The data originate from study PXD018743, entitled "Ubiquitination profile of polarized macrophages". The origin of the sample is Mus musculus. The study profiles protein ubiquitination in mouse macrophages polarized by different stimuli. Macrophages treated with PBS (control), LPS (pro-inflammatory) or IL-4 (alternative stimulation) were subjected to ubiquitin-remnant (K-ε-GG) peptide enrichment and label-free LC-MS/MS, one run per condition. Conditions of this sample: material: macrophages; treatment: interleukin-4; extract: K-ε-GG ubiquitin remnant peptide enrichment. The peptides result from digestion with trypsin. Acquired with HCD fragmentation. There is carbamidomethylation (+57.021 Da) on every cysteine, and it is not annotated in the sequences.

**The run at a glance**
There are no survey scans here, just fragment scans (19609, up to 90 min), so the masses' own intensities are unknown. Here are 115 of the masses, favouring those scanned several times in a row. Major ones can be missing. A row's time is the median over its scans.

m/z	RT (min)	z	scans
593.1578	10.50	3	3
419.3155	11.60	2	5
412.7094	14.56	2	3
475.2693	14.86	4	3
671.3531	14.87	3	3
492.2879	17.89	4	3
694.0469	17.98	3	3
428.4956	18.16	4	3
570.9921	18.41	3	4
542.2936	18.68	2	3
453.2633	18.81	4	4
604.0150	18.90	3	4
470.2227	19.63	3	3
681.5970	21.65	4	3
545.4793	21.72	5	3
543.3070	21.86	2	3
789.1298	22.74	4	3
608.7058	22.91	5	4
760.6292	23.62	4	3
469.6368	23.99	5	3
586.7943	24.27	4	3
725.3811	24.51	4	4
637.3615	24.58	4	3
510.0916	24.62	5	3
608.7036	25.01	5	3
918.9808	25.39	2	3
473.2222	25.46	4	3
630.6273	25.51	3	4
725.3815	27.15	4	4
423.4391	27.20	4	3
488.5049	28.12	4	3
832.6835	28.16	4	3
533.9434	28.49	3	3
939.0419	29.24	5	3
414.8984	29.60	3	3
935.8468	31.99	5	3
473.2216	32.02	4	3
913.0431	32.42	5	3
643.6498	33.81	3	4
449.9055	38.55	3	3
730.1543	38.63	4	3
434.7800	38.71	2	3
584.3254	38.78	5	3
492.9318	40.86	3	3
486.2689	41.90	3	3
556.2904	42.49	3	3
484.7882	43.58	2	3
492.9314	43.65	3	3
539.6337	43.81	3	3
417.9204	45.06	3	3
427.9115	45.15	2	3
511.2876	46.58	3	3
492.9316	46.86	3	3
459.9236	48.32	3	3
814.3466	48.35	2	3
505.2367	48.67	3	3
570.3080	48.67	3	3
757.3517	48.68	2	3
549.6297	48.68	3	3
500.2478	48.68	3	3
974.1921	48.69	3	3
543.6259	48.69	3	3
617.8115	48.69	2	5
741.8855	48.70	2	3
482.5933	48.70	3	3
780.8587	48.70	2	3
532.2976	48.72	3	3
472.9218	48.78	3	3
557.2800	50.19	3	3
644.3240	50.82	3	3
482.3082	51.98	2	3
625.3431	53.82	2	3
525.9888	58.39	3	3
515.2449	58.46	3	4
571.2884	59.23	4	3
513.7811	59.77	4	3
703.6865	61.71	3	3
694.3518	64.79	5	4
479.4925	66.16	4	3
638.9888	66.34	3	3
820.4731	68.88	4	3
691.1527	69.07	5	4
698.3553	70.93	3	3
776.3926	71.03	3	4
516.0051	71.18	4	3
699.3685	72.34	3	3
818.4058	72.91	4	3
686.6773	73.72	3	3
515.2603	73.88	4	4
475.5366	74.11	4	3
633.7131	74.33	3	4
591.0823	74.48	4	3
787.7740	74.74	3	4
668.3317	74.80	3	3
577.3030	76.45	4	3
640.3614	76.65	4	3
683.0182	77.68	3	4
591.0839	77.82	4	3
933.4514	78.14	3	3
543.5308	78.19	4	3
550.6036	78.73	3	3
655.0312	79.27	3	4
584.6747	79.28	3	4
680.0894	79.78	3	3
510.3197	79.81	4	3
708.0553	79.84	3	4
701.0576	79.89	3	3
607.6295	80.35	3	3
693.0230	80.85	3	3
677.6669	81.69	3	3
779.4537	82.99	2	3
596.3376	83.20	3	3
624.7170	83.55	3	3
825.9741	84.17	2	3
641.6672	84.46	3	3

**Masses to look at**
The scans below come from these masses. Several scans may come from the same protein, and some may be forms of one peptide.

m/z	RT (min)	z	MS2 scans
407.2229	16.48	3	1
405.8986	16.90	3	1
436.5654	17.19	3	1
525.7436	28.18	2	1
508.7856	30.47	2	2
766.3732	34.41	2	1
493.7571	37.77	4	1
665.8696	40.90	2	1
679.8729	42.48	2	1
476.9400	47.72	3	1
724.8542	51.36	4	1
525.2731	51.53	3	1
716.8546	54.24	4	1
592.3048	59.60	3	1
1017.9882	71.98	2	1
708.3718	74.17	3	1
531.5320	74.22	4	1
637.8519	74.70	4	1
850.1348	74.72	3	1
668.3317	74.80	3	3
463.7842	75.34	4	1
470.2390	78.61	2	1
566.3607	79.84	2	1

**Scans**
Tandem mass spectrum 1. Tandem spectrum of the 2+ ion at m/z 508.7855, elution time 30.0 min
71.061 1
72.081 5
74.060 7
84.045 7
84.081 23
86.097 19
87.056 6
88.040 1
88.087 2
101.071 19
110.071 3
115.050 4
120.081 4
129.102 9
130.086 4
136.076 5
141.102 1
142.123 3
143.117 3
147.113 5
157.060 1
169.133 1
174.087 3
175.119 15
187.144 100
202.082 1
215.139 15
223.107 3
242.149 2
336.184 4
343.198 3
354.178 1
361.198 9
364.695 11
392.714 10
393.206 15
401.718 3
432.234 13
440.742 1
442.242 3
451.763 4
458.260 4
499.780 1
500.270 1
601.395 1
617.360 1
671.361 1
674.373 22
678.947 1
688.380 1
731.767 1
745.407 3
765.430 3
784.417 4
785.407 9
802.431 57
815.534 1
Annotation:
- 175.119: y1
- 361.198: y2
- 432.234: y3
- 674.373: y4
- 802.431: y5
- 401.718: y5 2+
- 458.260: y6 2+
- 215.139: b2
- 343.198: b3
- 785.407: y5-NH3
- 393.206: y5-NH3 2+
- 74.060: a1
- 187.144: a2
- 499.780: parent-H2O 2+
- 500.270: parent-NH3 2+
- 242.149: IQ internal
- 442.242: QK(gg)A internal
- 84.045: immonium Q-NH3
- 86.097: immonium L/I
- 101.071: immonium Q
Match: TIQK(gg)AWR
Certainty: firm
Next best: none in contention

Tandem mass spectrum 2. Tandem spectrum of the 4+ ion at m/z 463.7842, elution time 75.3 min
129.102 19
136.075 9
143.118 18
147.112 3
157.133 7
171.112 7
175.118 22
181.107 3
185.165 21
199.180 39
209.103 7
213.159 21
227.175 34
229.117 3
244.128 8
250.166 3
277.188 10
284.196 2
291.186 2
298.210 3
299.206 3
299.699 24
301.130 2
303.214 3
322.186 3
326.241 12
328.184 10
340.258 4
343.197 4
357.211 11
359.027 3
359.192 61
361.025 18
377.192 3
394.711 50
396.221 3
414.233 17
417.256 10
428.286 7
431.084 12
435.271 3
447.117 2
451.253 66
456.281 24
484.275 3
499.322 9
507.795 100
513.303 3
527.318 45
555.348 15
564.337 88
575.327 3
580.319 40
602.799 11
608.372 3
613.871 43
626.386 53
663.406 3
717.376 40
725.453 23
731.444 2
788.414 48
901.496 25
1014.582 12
Annotation: no assignments
Match: none found

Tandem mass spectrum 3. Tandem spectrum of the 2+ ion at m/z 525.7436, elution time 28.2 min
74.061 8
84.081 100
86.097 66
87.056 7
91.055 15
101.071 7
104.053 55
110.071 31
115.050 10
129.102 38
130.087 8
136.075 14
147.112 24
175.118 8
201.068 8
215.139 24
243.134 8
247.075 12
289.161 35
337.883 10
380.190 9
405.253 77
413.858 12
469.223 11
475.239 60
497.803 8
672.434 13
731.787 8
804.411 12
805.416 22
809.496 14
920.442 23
Annotation:
- 175.118: y1
- 289.161: y3
- 475.239: y4
- 804.411: y6
- 247.075: b2
- 104.053: immonium M
Match: MDSK(gg)WGGR
Certainty: fair
Next best: none in contention

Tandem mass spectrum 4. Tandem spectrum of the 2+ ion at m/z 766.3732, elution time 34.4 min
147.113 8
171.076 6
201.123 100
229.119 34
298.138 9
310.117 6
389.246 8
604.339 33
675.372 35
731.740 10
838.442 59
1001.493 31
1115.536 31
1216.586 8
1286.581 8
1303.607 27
Annotation:
- 147.113: y1
- 389.246: y2
- 604.339: y4
- 675.372: y5
- 838.442: y6
- 1001.493: y7
- 1115.536: y8
- 1216.586: y9
- 1303.607: y10
- 229.119: b2
- 1286.581: y10-NH3
- 298.138: b3-H2O
- 201.123: a2
Match: DISTNYYASQK(gg)K
Certainty: firm
Next best: none in contention

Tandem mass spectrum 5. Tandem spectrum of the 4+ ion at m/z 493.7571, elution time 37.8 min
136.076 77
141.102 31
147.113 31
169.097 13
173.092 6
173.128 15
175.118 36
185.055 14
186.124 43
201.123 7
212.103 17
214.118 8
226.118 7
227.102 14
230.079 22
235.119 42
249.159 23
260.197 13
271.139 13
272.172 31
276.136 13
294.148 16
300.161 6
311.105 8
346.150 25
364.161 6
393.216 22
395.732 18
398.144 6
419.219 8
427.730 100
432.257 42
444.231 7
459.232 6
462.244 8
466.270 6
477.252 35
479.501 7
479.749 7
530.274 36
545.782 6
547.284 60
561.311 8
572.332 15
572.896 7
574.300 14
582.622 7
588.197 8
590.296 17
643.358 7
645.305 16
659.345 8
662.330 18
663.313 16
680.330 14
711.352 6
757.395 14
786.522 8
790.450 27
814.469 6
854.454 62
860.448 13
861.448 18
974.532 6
Annotation:
- 147.113: y1
- 294.148: y2
- 393.216: y3
- 530.274: y4
- 643.358: y5
- 757.395: y6
- 854.454: y7
- 427.730: y7 2+
- 235.119: b2
- 364.161: b3
- 663.313: b6
- 276.136: y2-H2O
- 790.450: y7-CH4SO
- 395.732: y7-CH4SO 2+
- 419.219: y7-NH3 2+
- 860.448: y14-H2O 2+
- 346.150: b3-H2O
- 459.232: b4-H2O
- 462.244: PNLH internal
- 561.311: PNLHV internal
Match: HPELADK(gg)NVPNLHVM(ox)K
Certainty: firm
Next best: none in contention

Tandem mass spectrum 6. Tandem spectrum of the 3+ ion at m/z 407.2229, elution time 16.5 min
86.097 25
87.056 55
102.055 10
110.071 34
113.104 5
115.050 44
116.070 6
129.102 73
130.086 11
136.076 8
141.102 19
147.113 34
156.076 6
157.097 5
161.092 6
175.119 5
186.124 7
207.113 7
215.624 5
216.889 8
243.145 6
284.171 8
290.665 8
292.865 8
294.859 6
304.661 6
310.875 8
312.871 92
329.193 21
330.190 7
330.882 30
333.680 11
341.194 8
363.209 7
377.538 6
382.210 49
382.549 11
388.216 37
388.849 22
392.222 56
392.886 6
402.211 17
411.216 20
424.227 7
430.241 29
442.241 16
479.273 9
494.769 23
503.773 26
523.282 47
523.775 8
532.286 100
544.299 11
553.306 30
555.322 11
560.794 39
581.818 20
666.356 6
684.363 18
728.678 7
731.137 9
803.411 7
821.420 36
Annotation:
- 147.113: y1
- 284.171: y2
- 341.194: y3
- 442.241: y4
- 555.322: y5
- 684.363: y6
- 821.420: y7
- 411.216: y7 2+
- 532.286: y8 2+
- 560.794: y9 2+
- 157.097: b2
- 130.086: y1-NH3
- 424.227: y4-H2O
- 666.356: y6-H2O
- 333.680: y6-H2O 2+
- 803.411: y7-H2O
- 402.211: y7-H2O 2+
- 523.282: y8-H2O 2+
- 523.775: y8-NH3 2+
- 382.210: b3-NH3
- 129.102: a2
- 86.097: immonium L/I
- 102.055: immonium E
- 110.071: immonium H
Match: VGK(gg)HELTGHK
Certainty: firm
Next best: none in contention

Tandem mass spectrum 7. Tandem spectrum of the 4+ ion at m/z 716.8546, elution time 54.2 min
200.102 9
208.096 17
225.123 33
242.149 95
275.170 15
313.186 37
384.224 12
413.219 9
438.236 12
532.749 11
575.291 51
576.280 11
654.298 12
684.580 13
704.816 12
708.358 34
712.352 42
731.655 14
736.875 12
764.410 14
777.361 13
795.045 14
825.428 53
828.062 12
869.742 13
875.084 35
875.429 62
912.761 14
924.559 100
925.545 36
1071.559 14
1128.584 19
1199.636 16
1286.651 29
Annotation:
- 275.170: y3
- 438.236: y4
- 575.291: y5
- 712.352: y6
- 825.428: y7
- 413.219: y7 2+
- 1071.559: y9
- 1128.584: y10
- 1199.636: y11
- 1286.651: y12
- 736.875: y13 2+
- 875.084: y24 3+
- 242.149: b2
- 313.186: b3
- 384.224: b4
- 225.123: b2-NH3
- 200.102: QA internal
Match: LQAAVGTHEHFNSWSAGFVIHHYAGK
Certainty: firm
Next best: none in contention

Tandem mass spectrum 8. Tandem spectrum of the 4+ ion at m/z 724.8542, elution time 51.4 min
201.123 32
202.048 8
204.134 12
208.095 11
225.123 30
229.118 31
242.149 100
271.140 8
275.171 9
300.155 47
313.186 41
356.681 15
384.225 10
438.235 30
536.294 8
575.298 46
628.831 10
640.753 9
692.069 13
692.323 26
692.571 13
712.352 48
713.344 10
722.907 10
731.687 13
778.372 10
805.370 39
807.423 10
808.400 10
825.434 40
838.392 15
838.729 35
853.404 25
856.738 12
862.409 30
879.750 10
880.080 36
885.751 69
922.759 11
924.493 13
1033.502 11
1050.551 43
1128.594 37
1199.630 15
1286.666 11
Against scan 7, this peptide measures about 32.00 Da heavier. Shared peaks include that scan's y3, y4, y5, y6, y7, y10, y11 and y12. Moved by the same mass, divided by the ion's charge: scan 7's y24 3+ to 885.751.
Annotation:
- 204.134: y2
- 275.171: y3
- 438.235: y4
- 575.298: y5
- 712.352: y6
- 356.681: y6 2+
- 825.434: y7
- 924.493: y8
- 536.294: y9 2+
- 1128.594: y10
- 1199.630: y11
- 1286.666: y12
- 853.404: y15 2+
- 805.370: y21 3+
- 838.392: y22 3+
- 885.751: y24 3+
- 242.149: b2
- 313.186: b3
- 384.225: b4
- 808.400: y7-NH3
- 225.123: b2-NH3
- 271.140: QAA internal
- 838.729: y22 3+ iso1
Match: LQAAVGTHEHFNSW(diox)SAGFVIHHYAGK
Certainty: good
Next best: none in contention

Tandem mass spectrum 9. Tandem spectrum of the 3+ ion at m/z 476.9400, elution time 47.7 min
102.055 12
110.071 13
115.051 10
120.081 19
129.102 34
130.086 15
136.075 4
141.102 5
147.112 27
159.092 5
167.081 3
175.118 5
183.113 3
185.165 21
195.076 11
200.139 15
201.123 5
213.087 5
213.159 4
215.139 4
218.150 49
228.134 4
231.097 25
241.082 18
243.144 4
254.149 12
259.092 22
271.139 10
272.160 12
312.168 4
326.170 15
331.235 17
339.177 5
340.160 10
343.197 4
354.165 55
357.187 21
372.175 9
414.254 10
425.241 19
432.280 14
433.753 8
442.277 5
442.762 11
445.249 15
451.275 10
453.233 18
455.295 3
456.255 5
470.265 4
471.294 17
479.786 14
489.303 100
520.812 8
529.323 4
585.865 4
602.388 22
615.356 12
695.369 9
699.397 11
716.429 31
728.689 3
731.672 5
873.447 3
Annotation:
- 147.112: y1
- 218.150: y2
- 331.235: y3
- 432.280: y4
- 489.303: y5
- 602.388: y6
- 716.429: y7
- 479.786: y8 2+
- 529.323: y9 2+
- 585.865: y10 2+
- 259.092: b2
- 372.175: b3
- 129.102: y1-H2O
- 130.086: y1-NH3
- 200.139: y2-H2O
- 201.123: y2-NH3
- 471.294: y5-H2O
- 699.397: y7-NH3
- 520.812: y9-NH3 2+
- 241.082: b2-H2O
- 354.165: b3-H2O
- 453.233: b4-H2O
- 695.369: b5-H2O
- 102.055: a1
- 231.097: a2
- 185.165: LV-CO internal
- 213.159: LV internal
- 215.139: TI internal
- 228.134: NL internal
- 254.149: LGT-H2O internal
- 272.160: LGT internal
- 343.197: GTIA internal
- 357.187: K(gg)N internal
- 455.295: LVK(gg) internal
- 456.255: VK(gg)N internal
Match: EELVK(gg)NLGTIAK
Certainty: firm
Next best: none in contention

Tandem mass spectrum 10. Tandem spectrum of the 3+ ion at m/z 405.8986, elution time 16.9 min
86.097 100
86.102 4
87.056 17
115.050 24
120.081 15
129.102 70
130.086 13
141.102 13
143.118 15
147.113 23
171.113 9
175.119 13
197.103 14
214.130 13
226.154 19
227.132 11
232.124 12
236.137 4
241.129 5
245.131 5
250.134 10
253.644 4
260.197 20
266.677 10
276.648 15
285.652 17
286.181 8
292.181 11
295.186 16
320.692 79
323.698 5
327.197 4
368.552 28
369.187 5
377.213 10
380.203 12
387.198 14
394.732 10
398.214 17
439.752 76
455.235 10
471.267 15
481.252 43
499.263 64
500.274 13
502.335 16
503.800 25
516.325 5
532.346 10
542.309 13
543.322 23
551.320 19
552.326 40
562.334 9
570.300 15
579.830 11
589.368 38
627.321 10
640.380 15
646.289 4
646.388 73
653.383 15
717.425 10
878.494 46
Annotation:
- 147.113: y1
- 260.197: y2
- 502.335: y3
- 589.368: y4
- 295.186: y4 2+
- 646.388: y5
- 323.698: y5 2+
- 717.425: y6
- 579.830: y10 2+
- 214.130: b2
- 398.214: b4
- 499.263: b5
- 250.134: b5 2+
- 570.300: b6
- 285.652: b6 2+
- 627.321: b7
- 129.102: y1-H2O
- 130.086: y1-NH3
- 286.181: y4-H2O 2+
- 197.103: b2-NH3
- 380.203: b4-H2O
- 481.252: b5-H2O
- 241.129: b5-H2O 2+
- 276.648: b6-H2O 2+
- 471.267: a5
- 369.187: GSK(gg)-H2O internal
- 387.198: GSK(gg) internal
- 86.097: immonium L/I
Match: GRPSTAGSK(gg)IK
Certainty: firm
Next best: none in contention

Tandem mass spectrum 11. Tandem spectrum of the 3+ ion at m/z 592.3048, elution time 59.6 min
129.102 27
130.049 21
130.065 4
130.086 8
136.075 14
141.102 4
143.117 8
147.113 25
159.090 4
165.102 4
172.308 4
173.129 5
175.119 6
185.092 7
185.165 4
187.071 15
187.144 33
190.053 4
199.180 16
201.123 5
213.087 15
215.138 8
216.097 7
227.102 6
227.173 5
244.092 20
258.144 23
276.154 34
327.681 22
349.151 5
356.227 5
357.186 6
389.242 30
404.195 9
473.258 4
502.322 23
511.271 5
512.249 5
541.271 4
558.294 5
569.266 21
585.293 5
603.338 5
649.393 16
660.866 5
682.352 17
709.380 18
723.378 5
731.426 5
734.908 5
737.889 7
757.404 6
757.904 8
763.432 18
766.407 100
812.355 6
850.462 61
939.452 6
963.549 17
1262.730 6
Annotation:
- 147.113: y1
- 276.154: y2
- 389.242: y3
- 502.322: y4
- 649.393: y5
- 763.432: y6
- 850.462: y7
- 963.549: y8
- 766.407: y13 2+
- 511.271: y13 3+
- 244.092: b3
- 812.355: b8
- 129.102: y1-H2O
- 130.086: y1-NH3
- 258.144: y2-H2O
- 757.404: y13-H2O 2+
- 216.097: a3
- 173.129: IS-CO internal
- 185.092: PD-CO internal
- 187.071: GE internal
- 199.180: LL-CO internal
- 201.123: IS internal
- 213.087: PD internal
- 227.102: EP internal
- 227.173: LL internal
- 349.151: SNF internal
- 356.227: K(gg)I internal
- 357.186: GGK(gg) internal
- 569.266: PDGGK(gg) internal
- 682.352: PDGGK(gg)I internal
- 757.904: y13-H2O 2+ iso1
Match: GGEPDGGK(gg)ISNFLLEK
Certainty: firm
Next best: none in contention

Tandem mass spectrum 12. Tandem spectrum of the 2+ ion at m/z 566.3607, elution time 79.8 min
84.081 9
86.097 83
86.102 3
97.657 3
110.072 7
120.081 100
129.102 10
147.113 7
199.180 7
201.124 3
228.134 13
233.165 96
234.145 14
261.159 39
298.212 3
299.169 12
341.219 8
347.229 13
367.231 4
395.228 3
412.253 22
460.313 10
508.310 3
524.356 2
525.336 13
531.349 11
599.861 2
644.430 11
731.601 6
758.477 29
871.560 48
Annotation:
- 147.113: y1
- 234.145: y2
- 347.229: y3
- 460.313: y4
- 531.349: y5
- 644.430: y6
- 758.477: y7
- 871.560: y8
- 261.159: b2
- 129.102: y1-H2O
- 233.165: a2
- 201.124: IS internal
- 228.134: LN internal
- 298.212: LAI internal
- 299.169: NLA internal
- 341.219: LLN internal
- 412.253: LNLA internal
- 84.081: immonium K-NH3
- 86.097: immonium L/I
- 120.081: immonium F
Match: FLLNLAIISK
Certainty: firm
Next best: none in contention

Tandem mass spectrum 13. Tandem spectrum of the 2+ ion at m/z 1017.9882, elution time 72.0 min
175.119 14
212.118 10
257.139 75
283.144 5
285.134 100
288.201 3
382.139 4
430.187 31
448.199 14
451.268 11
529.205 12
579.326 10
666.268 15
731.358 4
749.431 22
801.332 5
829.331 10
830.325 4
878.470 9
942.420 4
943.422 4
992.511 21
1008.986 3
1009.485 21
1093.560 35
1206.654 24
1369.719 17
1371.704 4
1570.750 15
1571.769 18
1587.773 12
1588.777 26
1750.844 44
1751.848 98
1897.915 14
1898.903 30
Annotation:
- 175.119: y1
- 288.201: y2
- 451.268: y3
- 579.326: y4
- 749.431: y6
- 878.470: y7
- 992.511: y8
- 1093.560: y9
- 1206.654: y10
- 1369.719: y11
- 1587.773: y12
- 1750.844: y13
- 1897.915: y14
- 285.134: b2
- 448.199: b3
- 666.268: b4
- 829.331: b5
- 942.420: b6
- 1570.750: y12-NH3
- 430.187: b3-H2O
- 257.139: a2
- 801.332: a5
- 1008.986: parent-H2O 2+
- 1009.485: parent-NH3 2+
- 382.139: YW(diox) internal
- 529.205: FYW(diox) internal
- 943.422: b6 iso1
- 1898.903: y14 iso1
Match: HFYW(diox)YLTNEGIQYLR
Certainty: good
Next best: none in contention

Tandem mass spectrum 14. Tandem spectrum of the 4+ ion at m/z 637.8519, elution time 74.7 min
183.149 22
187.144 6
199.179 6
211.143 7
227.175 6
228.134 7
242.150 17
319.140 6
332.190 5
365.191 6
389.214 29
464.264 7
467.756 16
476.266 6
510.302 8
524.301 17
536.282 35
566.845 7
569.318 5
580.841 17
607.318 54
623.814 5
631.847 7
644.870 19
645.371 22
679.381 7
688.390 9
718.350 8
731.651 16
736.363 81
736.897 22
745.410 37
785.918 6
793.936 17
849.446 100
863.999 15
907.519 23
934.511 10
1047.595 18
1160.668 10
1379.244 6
Annotation:
- 332.190: y3
- 389.214: y4
- 536.282: y5
- 607.318: y6
- 736.363: y7
- 849.446: y8
- 228.134: b2
- 365.191: b3
- 464.264: b4
- 934.511: b7
- 467.756: b7 2+
- 1047.595: b8
- 524.301: b8 2+
- 1160.668: b9
- 580.841: b9 2+
- 644.870: b10 2+
- 688.390: b11 2+
- 745.410: b12 2+
- 793.936: b13 2+
- 718.350: y7-H2O
- 679.381: b11-H2O 2+
- 736.897: b12-NH3 2+
- 183.149: PL-CO internal
- 199.179: II-CO internal
- 211.143: PL internal
- 227.175: II internal
- 242.150: LQ internal
- 319.140: FGN internal
- 645.371: b10 2+ iso1
Match: VQHVK(gg)DIILQSNPLLEAFGNAK
Certainty: firm
Next best: none in contention

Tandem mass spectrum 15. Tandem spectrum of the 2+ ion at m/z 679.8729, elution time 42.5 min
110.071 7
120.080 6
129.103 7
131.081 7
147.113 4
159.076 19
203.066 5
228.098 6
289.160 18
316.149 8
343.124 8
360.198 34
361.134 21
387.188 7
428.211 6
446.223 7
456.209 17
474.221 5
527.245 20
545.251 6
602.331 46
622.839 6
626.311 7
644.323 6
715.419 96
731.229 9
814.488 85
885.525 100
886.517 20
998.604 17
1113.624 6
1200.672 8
Annotation:
- 289.160: y3
- 360.198: y4
- 602.331: y5
- 715.419: y6
- 814.488: y7
- 885.525: y8
- 998.604: y9
- 1113.624: y10
- 1200.672: y11
- 159.076: b2
- 361.134: b4
- 474.221: b5
- 545.251: b6
- 644.323: b7
- 228.098: b3-H2O
- 343.124: b4-H2O
- 456.209: b5-H2O
- 527.245: b6-H2O
- 626.311: b7-H2O
- 131.081: a2
- 446.223: a5
- 203.066: SD internal
- 316.149: SDL internal
- 387.188: SDLA internal
Match: GTSDLAVLK(gg)AGGR
Certainty: firm
Next best: none in contention

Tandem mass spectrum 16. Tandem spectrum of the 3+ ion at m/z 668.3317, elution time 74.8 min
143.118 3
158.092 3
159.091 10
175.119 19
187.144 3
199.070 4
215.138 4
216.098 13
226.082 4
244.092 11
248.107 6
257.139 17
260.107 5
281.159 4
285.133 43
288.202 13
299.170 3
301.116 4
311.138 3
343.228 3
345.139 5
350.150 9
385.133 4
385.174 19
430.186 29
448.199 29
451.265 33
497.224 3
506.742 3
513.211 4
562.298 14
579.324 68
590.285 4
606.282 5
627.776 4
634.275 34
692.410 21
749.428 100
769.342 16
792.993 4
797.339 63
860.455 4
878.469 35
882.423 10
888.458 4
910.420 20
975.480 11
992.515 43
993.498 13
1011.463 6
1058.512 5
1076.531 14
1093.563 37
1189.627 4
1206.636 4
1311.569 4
Compared with scan 13, the neutral mass is about 31.99 Da lighter. Shared peaks include that scan's y2, y3, y4, y6, y7, y8, y9 and y10. Moved by the same mass: that scan's b4 to 634.275, b5 to 797.339, b6 to 910.420.
Annotation:
- 175.119: y1
- 288.202: y2
- 451.265: y3
- 579.324: y4
- 692.410: y5
- 749.428: y6
- 878.469: y7
- 992.515: y8
- 1093.563: y9
- 1206.636: y10
- 285.133: b2
- 448.199: b3
- 634.275: b4
- 797.339: b5
- 910.420: b6
- 1011.463: b7
- 627.776: b9 2+
- 1311.569: b10
- 158.092: y1-NH3
- 562.298: y4-NH3
- 860.455: y7-H2O
- 975.480: y8-NH3
- 1076.531: y9-NH3
- 1189.627: y10-NH3
- 430.186: b3-H2O
- 257.139: a2
- 606.282: a4
- 769.342: a5
- 882.423: a6
- 187.144: LT-CO internal
- 215.138: LT internal
- 216.098: TN internal
- 226.082: NE-H2O internal
- 244.092: NE internal
- 299.170: GIQ internal
- 311.138: FY internal
- 345.139: TNE internal
- 350.150: YW internal
- 513.211: YWY internal
- 159.091: immonium W
Match: HFYWYLTNEGIQYLR
Certainty: firm
Next best: none in contention

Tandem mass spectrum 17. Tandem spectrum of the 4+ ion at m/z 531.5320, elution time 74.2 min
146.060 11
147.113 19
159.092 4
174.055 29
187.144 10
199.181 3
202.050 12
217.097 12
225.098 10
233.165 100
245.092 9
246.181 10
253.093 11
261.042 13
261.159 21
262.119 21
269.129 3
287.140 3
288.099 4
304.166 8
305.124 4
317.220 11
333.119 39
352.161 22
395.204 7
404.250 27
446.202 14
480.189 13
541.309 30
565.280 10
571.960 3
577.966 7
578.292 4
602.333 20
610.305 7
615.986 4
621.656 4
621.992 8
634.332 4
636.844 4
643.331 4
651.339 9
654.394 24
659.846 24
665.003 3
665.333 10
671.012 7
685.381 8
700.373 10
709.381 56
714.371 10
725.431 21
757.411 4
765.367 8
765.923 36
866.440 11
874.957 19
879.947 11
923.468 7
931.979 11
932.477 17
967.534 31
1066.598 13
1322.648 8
Annotation:
- 147.113: y1
- 246.181: y2
- 317.220: y3
- 404.250: y4
- 541.309: y5
- 654.394: y6
- 725.431: y7
- 967.534: y9
- 1066.598: y10
- 602.333: y11 2+
- 659.846: y12 2+
- 709.381: y13 2+
- 765.923: y14 2+
- 874.957: y15 2+
- 931.979: y16 2+
- 621.656: y16 3+
- 261.159: b2
- 651.339: y12-NH3 2+
- 700.373: y13-H2O 2+
- 757.411: y14-NH3 2+
- 866.440: y15-NH3 2+
- 923.468: y16-NH3 2+
- 233.165: a2
- 225.098: HS internal
- 253.093: DH internal
- 262.119: FN internal
- 305.124: NW(diox)-CO internal
- 333.119: NW(diox) internal
- 352.161: VDH internal
- 395.204: HSAV internal
- 446.202: NW(diox)I internal
- 480.189: FNW(diox) internal
- 159.092: immonium W
- 621.992: y16 3+ iso1
- 932.477: y16 2+ iso1
Match: LFNW(diox)IVDHVNQALHSAVK
Certainty: good
Next best: none in contention

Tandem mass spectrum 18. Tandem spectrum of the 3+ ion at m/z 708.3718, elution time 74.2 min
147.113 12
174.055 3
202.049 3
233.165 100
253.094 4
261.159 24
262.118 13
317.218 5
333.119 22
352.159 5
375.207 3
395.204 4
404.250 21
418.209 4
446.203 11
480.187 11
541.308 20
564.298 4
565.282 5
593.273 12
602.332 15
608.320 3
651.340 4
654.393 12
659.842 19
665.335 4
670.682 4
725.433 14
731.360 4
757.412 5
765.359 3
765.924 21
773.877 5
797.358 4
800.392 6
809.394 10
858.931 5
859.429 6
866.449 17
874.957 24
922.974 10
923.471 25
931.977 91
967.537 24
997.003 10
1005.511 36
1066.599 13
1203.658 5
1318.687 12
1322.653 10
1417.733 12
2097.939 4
The same neutral mass as scan 17, at another charge and at about the same time. Shared peaks include scan 17's y7, y9, y10, y11 2+, y12 2+, y14 2+, y15 2+ and y16 2+.
Annotation:
- 147.113: y1
- 317.218: y3
- 404.250: y4
- 541.308: y5
- 654.393: y6
- 725.433: y7
- 967.537: y9
- 1066.599: y10
- 1203.658: y11
- 602.332: y11 2+
- 1318.687: y12
- 659.842: y12 2+
- 765.924: y14 2+
- 874.957: y15 2+
- 931.977: y16 2+
- 1005.511: y17 2+
- 670.682: y17 3+
- 261.159: b2
- 593.273: b4
- 757.412: y14-NH3 2+
- 866.449: y15-NH3 2+
- 922.974: y16-H2O 2+
- 923.471: y16-NH3 2+
- 997.003: y17-NH3 2+
- 233.165: a2
- 253.094: DH internal
- 262.118: FN internal
- 333.119: NW(diox) internal
- 352.159: VDH internal
- 395.204: HSAV internal
- 446.203: NW(diox)I internal
- 480.187: FNW(diox) internal
Match: LFNW(diox)IVDHVNQALHSAVK
Certainty: good
Next best: none in contention

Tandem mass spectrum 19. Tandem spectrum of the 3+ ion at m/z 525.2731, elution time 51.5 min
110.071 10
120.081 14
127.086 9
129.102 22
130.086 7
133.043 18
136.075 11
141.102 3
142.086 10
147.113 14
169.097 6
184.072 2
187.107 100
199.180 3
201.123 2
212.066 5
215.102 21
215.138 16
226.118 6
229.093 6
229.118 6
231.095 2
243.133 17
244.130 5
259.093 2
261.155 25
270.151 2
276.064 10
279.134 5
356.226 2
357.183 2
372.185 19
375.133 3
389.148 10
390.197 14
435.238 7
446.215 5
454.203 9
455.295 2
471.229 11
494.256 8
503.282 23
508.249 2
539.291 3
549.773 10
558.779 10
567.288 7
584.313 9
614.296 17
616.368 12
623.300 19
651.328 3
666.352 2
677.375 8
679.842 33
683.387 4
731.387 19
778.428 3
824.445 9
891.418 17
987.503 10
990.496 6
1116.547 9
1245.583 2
Annotation:
- 147.113: y1
- 261.155: y2
- 390.197: y3
- 503.282: y4
- 616.368: y5
- 731.387: y6
- 891.418: y7
- 446.215: y7 2+
- 990.496: y8
- 229.093: b2
- 471.229: b3
- 584.313: b4
- 683.387: b5
- 129.102: y1-H2O
- 130.086: y1-NH3
- 244.130: y2-NH3
- 372.185: y3-H2O
- 212.066: b2-NH3
- 454.203: b3-NH3
- 567.288: b4-NH3
- 666.352: b5-NH3
- 375.133: VCD internal
- 389.148: CDL internal
- 455.295: K(gg)IV internal
- 133.043: immonium C(cam)
Match: NNK(gg)IVCDLIENK
Certainty: firm
Next best: none in contention

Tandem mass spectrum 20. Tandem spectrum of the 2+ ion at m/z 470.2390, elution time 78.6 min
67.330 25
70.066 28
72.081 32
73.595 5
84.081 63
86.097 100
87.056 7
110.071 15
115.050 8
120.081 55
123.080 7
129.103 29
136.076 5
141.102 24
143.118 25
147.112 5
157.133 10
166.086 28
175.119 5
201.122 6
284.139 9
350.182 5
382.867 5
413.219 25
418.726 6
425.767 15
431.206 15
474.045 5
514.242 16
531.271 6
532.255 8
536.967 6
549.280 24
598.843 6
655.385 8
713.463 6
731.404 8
Annotation: no assignments
Match: no confident match

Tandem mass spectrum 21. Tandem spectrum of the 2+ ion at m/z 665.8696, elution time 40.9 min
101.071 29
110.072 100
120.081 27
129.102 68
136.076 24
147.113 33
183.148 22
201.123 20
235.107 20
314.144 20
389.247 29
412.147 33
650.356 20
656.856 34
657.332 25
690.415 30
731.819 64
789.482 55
Annotation:
- 147.113: y1
- 389.247: y2
- 690.415: y5
- 789.482: y6
- 314.144: b3
- 129.102: y1-H2O
- 412.147: b4-NH3
- 101.071: a1
- 656.856: parent-H2O 2+
Match: QANDLVSTLK(gg)K
Certainty: firm
Next best: none in contention

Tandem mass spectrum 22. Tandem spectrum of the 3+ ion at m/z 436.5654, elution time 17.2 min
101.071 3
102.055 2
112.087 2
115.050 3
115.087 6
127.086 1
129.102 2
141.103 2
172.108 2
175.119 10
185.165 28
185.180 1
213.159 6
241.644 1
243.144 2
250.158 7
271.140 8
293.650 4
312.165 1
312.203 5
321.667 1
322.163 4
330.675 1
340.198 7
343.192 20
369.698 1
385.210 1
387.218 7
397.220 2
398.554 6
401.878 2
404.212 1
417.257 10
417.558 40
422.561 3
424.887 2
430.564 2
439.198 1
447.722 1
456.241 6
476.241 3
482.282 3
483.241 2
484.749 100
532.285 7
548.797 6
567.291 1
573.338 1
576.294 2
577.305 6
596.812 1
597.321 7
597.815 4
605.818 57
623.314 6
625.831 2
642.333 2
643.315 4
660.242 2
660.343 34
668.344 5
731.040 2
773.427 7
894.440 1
Annotation:
- 175.119: y1
- 172.108: y3 2+
- 250.158: y4 2+
- 343.192: y6 2+
- 456.241: y8 2+
- 484.749: y9 2+
- 605.818: y10 2+
- 404.212: y10 3+
- 340.198: b2
- 397.220: b3
- 623.314: b5
- 312.165: b5 2+
- 483.241: b8 2+
- 567.291: b10 2+
- 482.282: y4-NH3
- 241.644: y4-NH3 2+
- 668.344: y6-NH3
- 894.440: y8-NH3
- 447.722: y8-NH3 2+
- 476.241: y9-NH3 2+
- 596.812: y10-H2O 2+
- 312.203: a2
- 430.564: parent-H2O 3+
- 102.055: immonium E
- 112.087: immonium R-NH3
Match: PK(gg)GPEGERPAR
Certainty: firm
Next best: none in contention

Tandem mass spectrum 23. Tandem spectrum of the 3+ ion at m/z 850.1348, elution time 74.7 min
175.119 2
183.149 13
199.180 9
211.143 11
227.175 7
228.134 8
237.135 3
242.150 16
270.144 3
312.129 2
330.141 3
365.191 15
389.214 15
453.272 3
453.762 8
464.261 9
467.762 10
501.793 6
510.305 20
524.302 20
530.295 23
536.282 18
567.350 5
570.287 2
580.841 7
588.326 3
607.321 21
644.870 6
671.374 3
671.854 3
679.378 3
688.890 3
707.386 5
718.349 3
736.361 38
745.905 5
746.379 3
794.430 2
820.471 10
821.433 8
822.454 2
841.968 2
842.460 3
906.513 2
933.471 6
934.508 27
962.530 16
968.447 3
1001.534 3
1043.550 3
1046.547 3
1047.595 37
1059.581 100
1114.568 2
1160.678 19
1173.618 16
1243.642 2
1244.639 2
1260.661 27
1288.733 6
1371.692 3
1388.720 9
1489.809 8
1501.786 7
The same neutral mass as scan 14, in a different charge state and at about the same time. Shared peaks include scan 14's b8 2+, b9, b9 2+, b10 2+, y4, y5, y6 and y7.
Annotation:
- 389.214: y4
- 536.282: y5
- 607.321: y6
- 736.361: y7
- 962.530: y9
- 1059.581: y10
- 530.295: y10 2+
- 1173.618: y11
- 1260.661: y12
- 1388.720: y13
- 1501.786: y14
- 228.134: b2
- 365.191: b3
- 464.261: b4
- 821.433: b6
- 934.508: b7
- 467.762: b7 2+
- 1047.595: b8
- 524.302: b8 2+
- 1160.678: b9
- 580.841: b9 2+
- 1288.733: b10
- 644.870: b10 2+
- 1489.809: b12
- 718.349: y7-H2O
- 1243.642: y12-NH3
- 1371.692: y13-NH3
- 679.378: b11-H2O 2+
- 841.968: b14-NH3 2+
- 906.513: a7
- 183.149: PL-CO internal
- 199.180: II-CO internal
- 211.143: PL internal
- 227.175: II internal
- 237.135: HV internal
- 242.150: LQ internal
- 312.129: QSN-H2O internal
- 330.141: QSN internal
- 453.272: PLLE internal
- 671.374: PLLEAF internal
- 1244.639: y12-NH3 iso1
Match: VQHVK(gg)DIILQSNPLLEAFGNAK
Certainty: firm
Next best: none in contention

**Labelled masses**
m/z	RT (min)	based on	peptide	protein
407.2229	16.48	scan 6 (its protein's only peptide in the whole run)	VGK(gg)HELTGHK	Prkaa1 (rests on one peptide)
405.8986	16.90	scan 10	GRPSTAGSK(gg)IK	Myo1f
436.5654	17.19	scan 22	PK(gg)GPEGERPAR	Rps10
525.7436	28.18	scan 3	MDSK(gg)WGGR (uncertain)	Myo1f, if the peptide is right
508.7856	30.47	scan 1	TIQK(gg)AWR	Myo1f
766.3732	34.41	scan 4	DISTNYYASQK(gg)K	Hsp90b1
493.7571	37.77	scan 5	HPELADK(gg)NVPNLHVM(ox)K	Rps10
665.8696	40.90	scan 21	QANDLVSTLK(gg)K	Myo1f
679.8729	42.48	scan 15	GTSDLAVLK(gg)AGGR	a variant or close relative of Myo1f
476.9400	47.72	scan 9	EELVK(gg)NLGTIAK	Hsp90b1
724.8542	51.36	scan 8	LQAAVGTHEHFNSW(diox)SAGFVIHHYAGK	Myo1f
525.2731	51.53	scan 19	NNK(gg)IVCDLIENK	Myo1f
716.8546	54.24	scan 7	LQAAVGTHEHFNSWSAGFVIHHYAGK	Myo1f
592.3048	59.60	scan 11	GGEPDGGK(gg)ISNFLLEK	Myo1f (or a close relative)
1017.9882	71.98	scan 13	HFYW(diox)YLTNEGIQYLR	Rps10
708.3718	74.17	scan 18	LFNW(diox)IVDHVNQALHSAVK	Myo5a
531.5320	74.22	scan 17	LFNW(diox)IVDHVNQALHSAVK	Myo5a
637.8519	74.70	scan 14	VQHVK(gg)DIILQSNPLLEAFGNAK	Myo1f (or a close relative)
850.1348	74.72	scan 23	VQHVK(gg)DIILQSNPLLEAFGNAK	Myo1f (or a close relative)
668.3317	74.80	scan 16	HFYWYLTNEGIQYLR	Rps10
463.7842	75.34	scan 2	unknown	-
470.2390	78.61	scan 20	unknown	-
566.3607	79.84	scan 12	FLLNLAIISK	Acsl5

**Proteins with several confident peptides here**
- Scans 1, 7, 8, 10, 11, 14, 15, 19, 21 and 23: 8 peptides of Unconventional myosin-If (Myo1f, P70248) or of its close relatives. Scan 3 may belong here too.
- Scans 4 and 9: 2 peptides of Endoplasmin (Hsp90b1, P08113). These scans cover residues 157-168 and 672-683 of its 802 residues.
- Scans 5, 13, 16 and 22: 3 peptides of Small ribosomal subunit protein eS10 (Rps10, P63325). These scans cover residues 32-47, 66-80 and 106-116 of its 165 residues.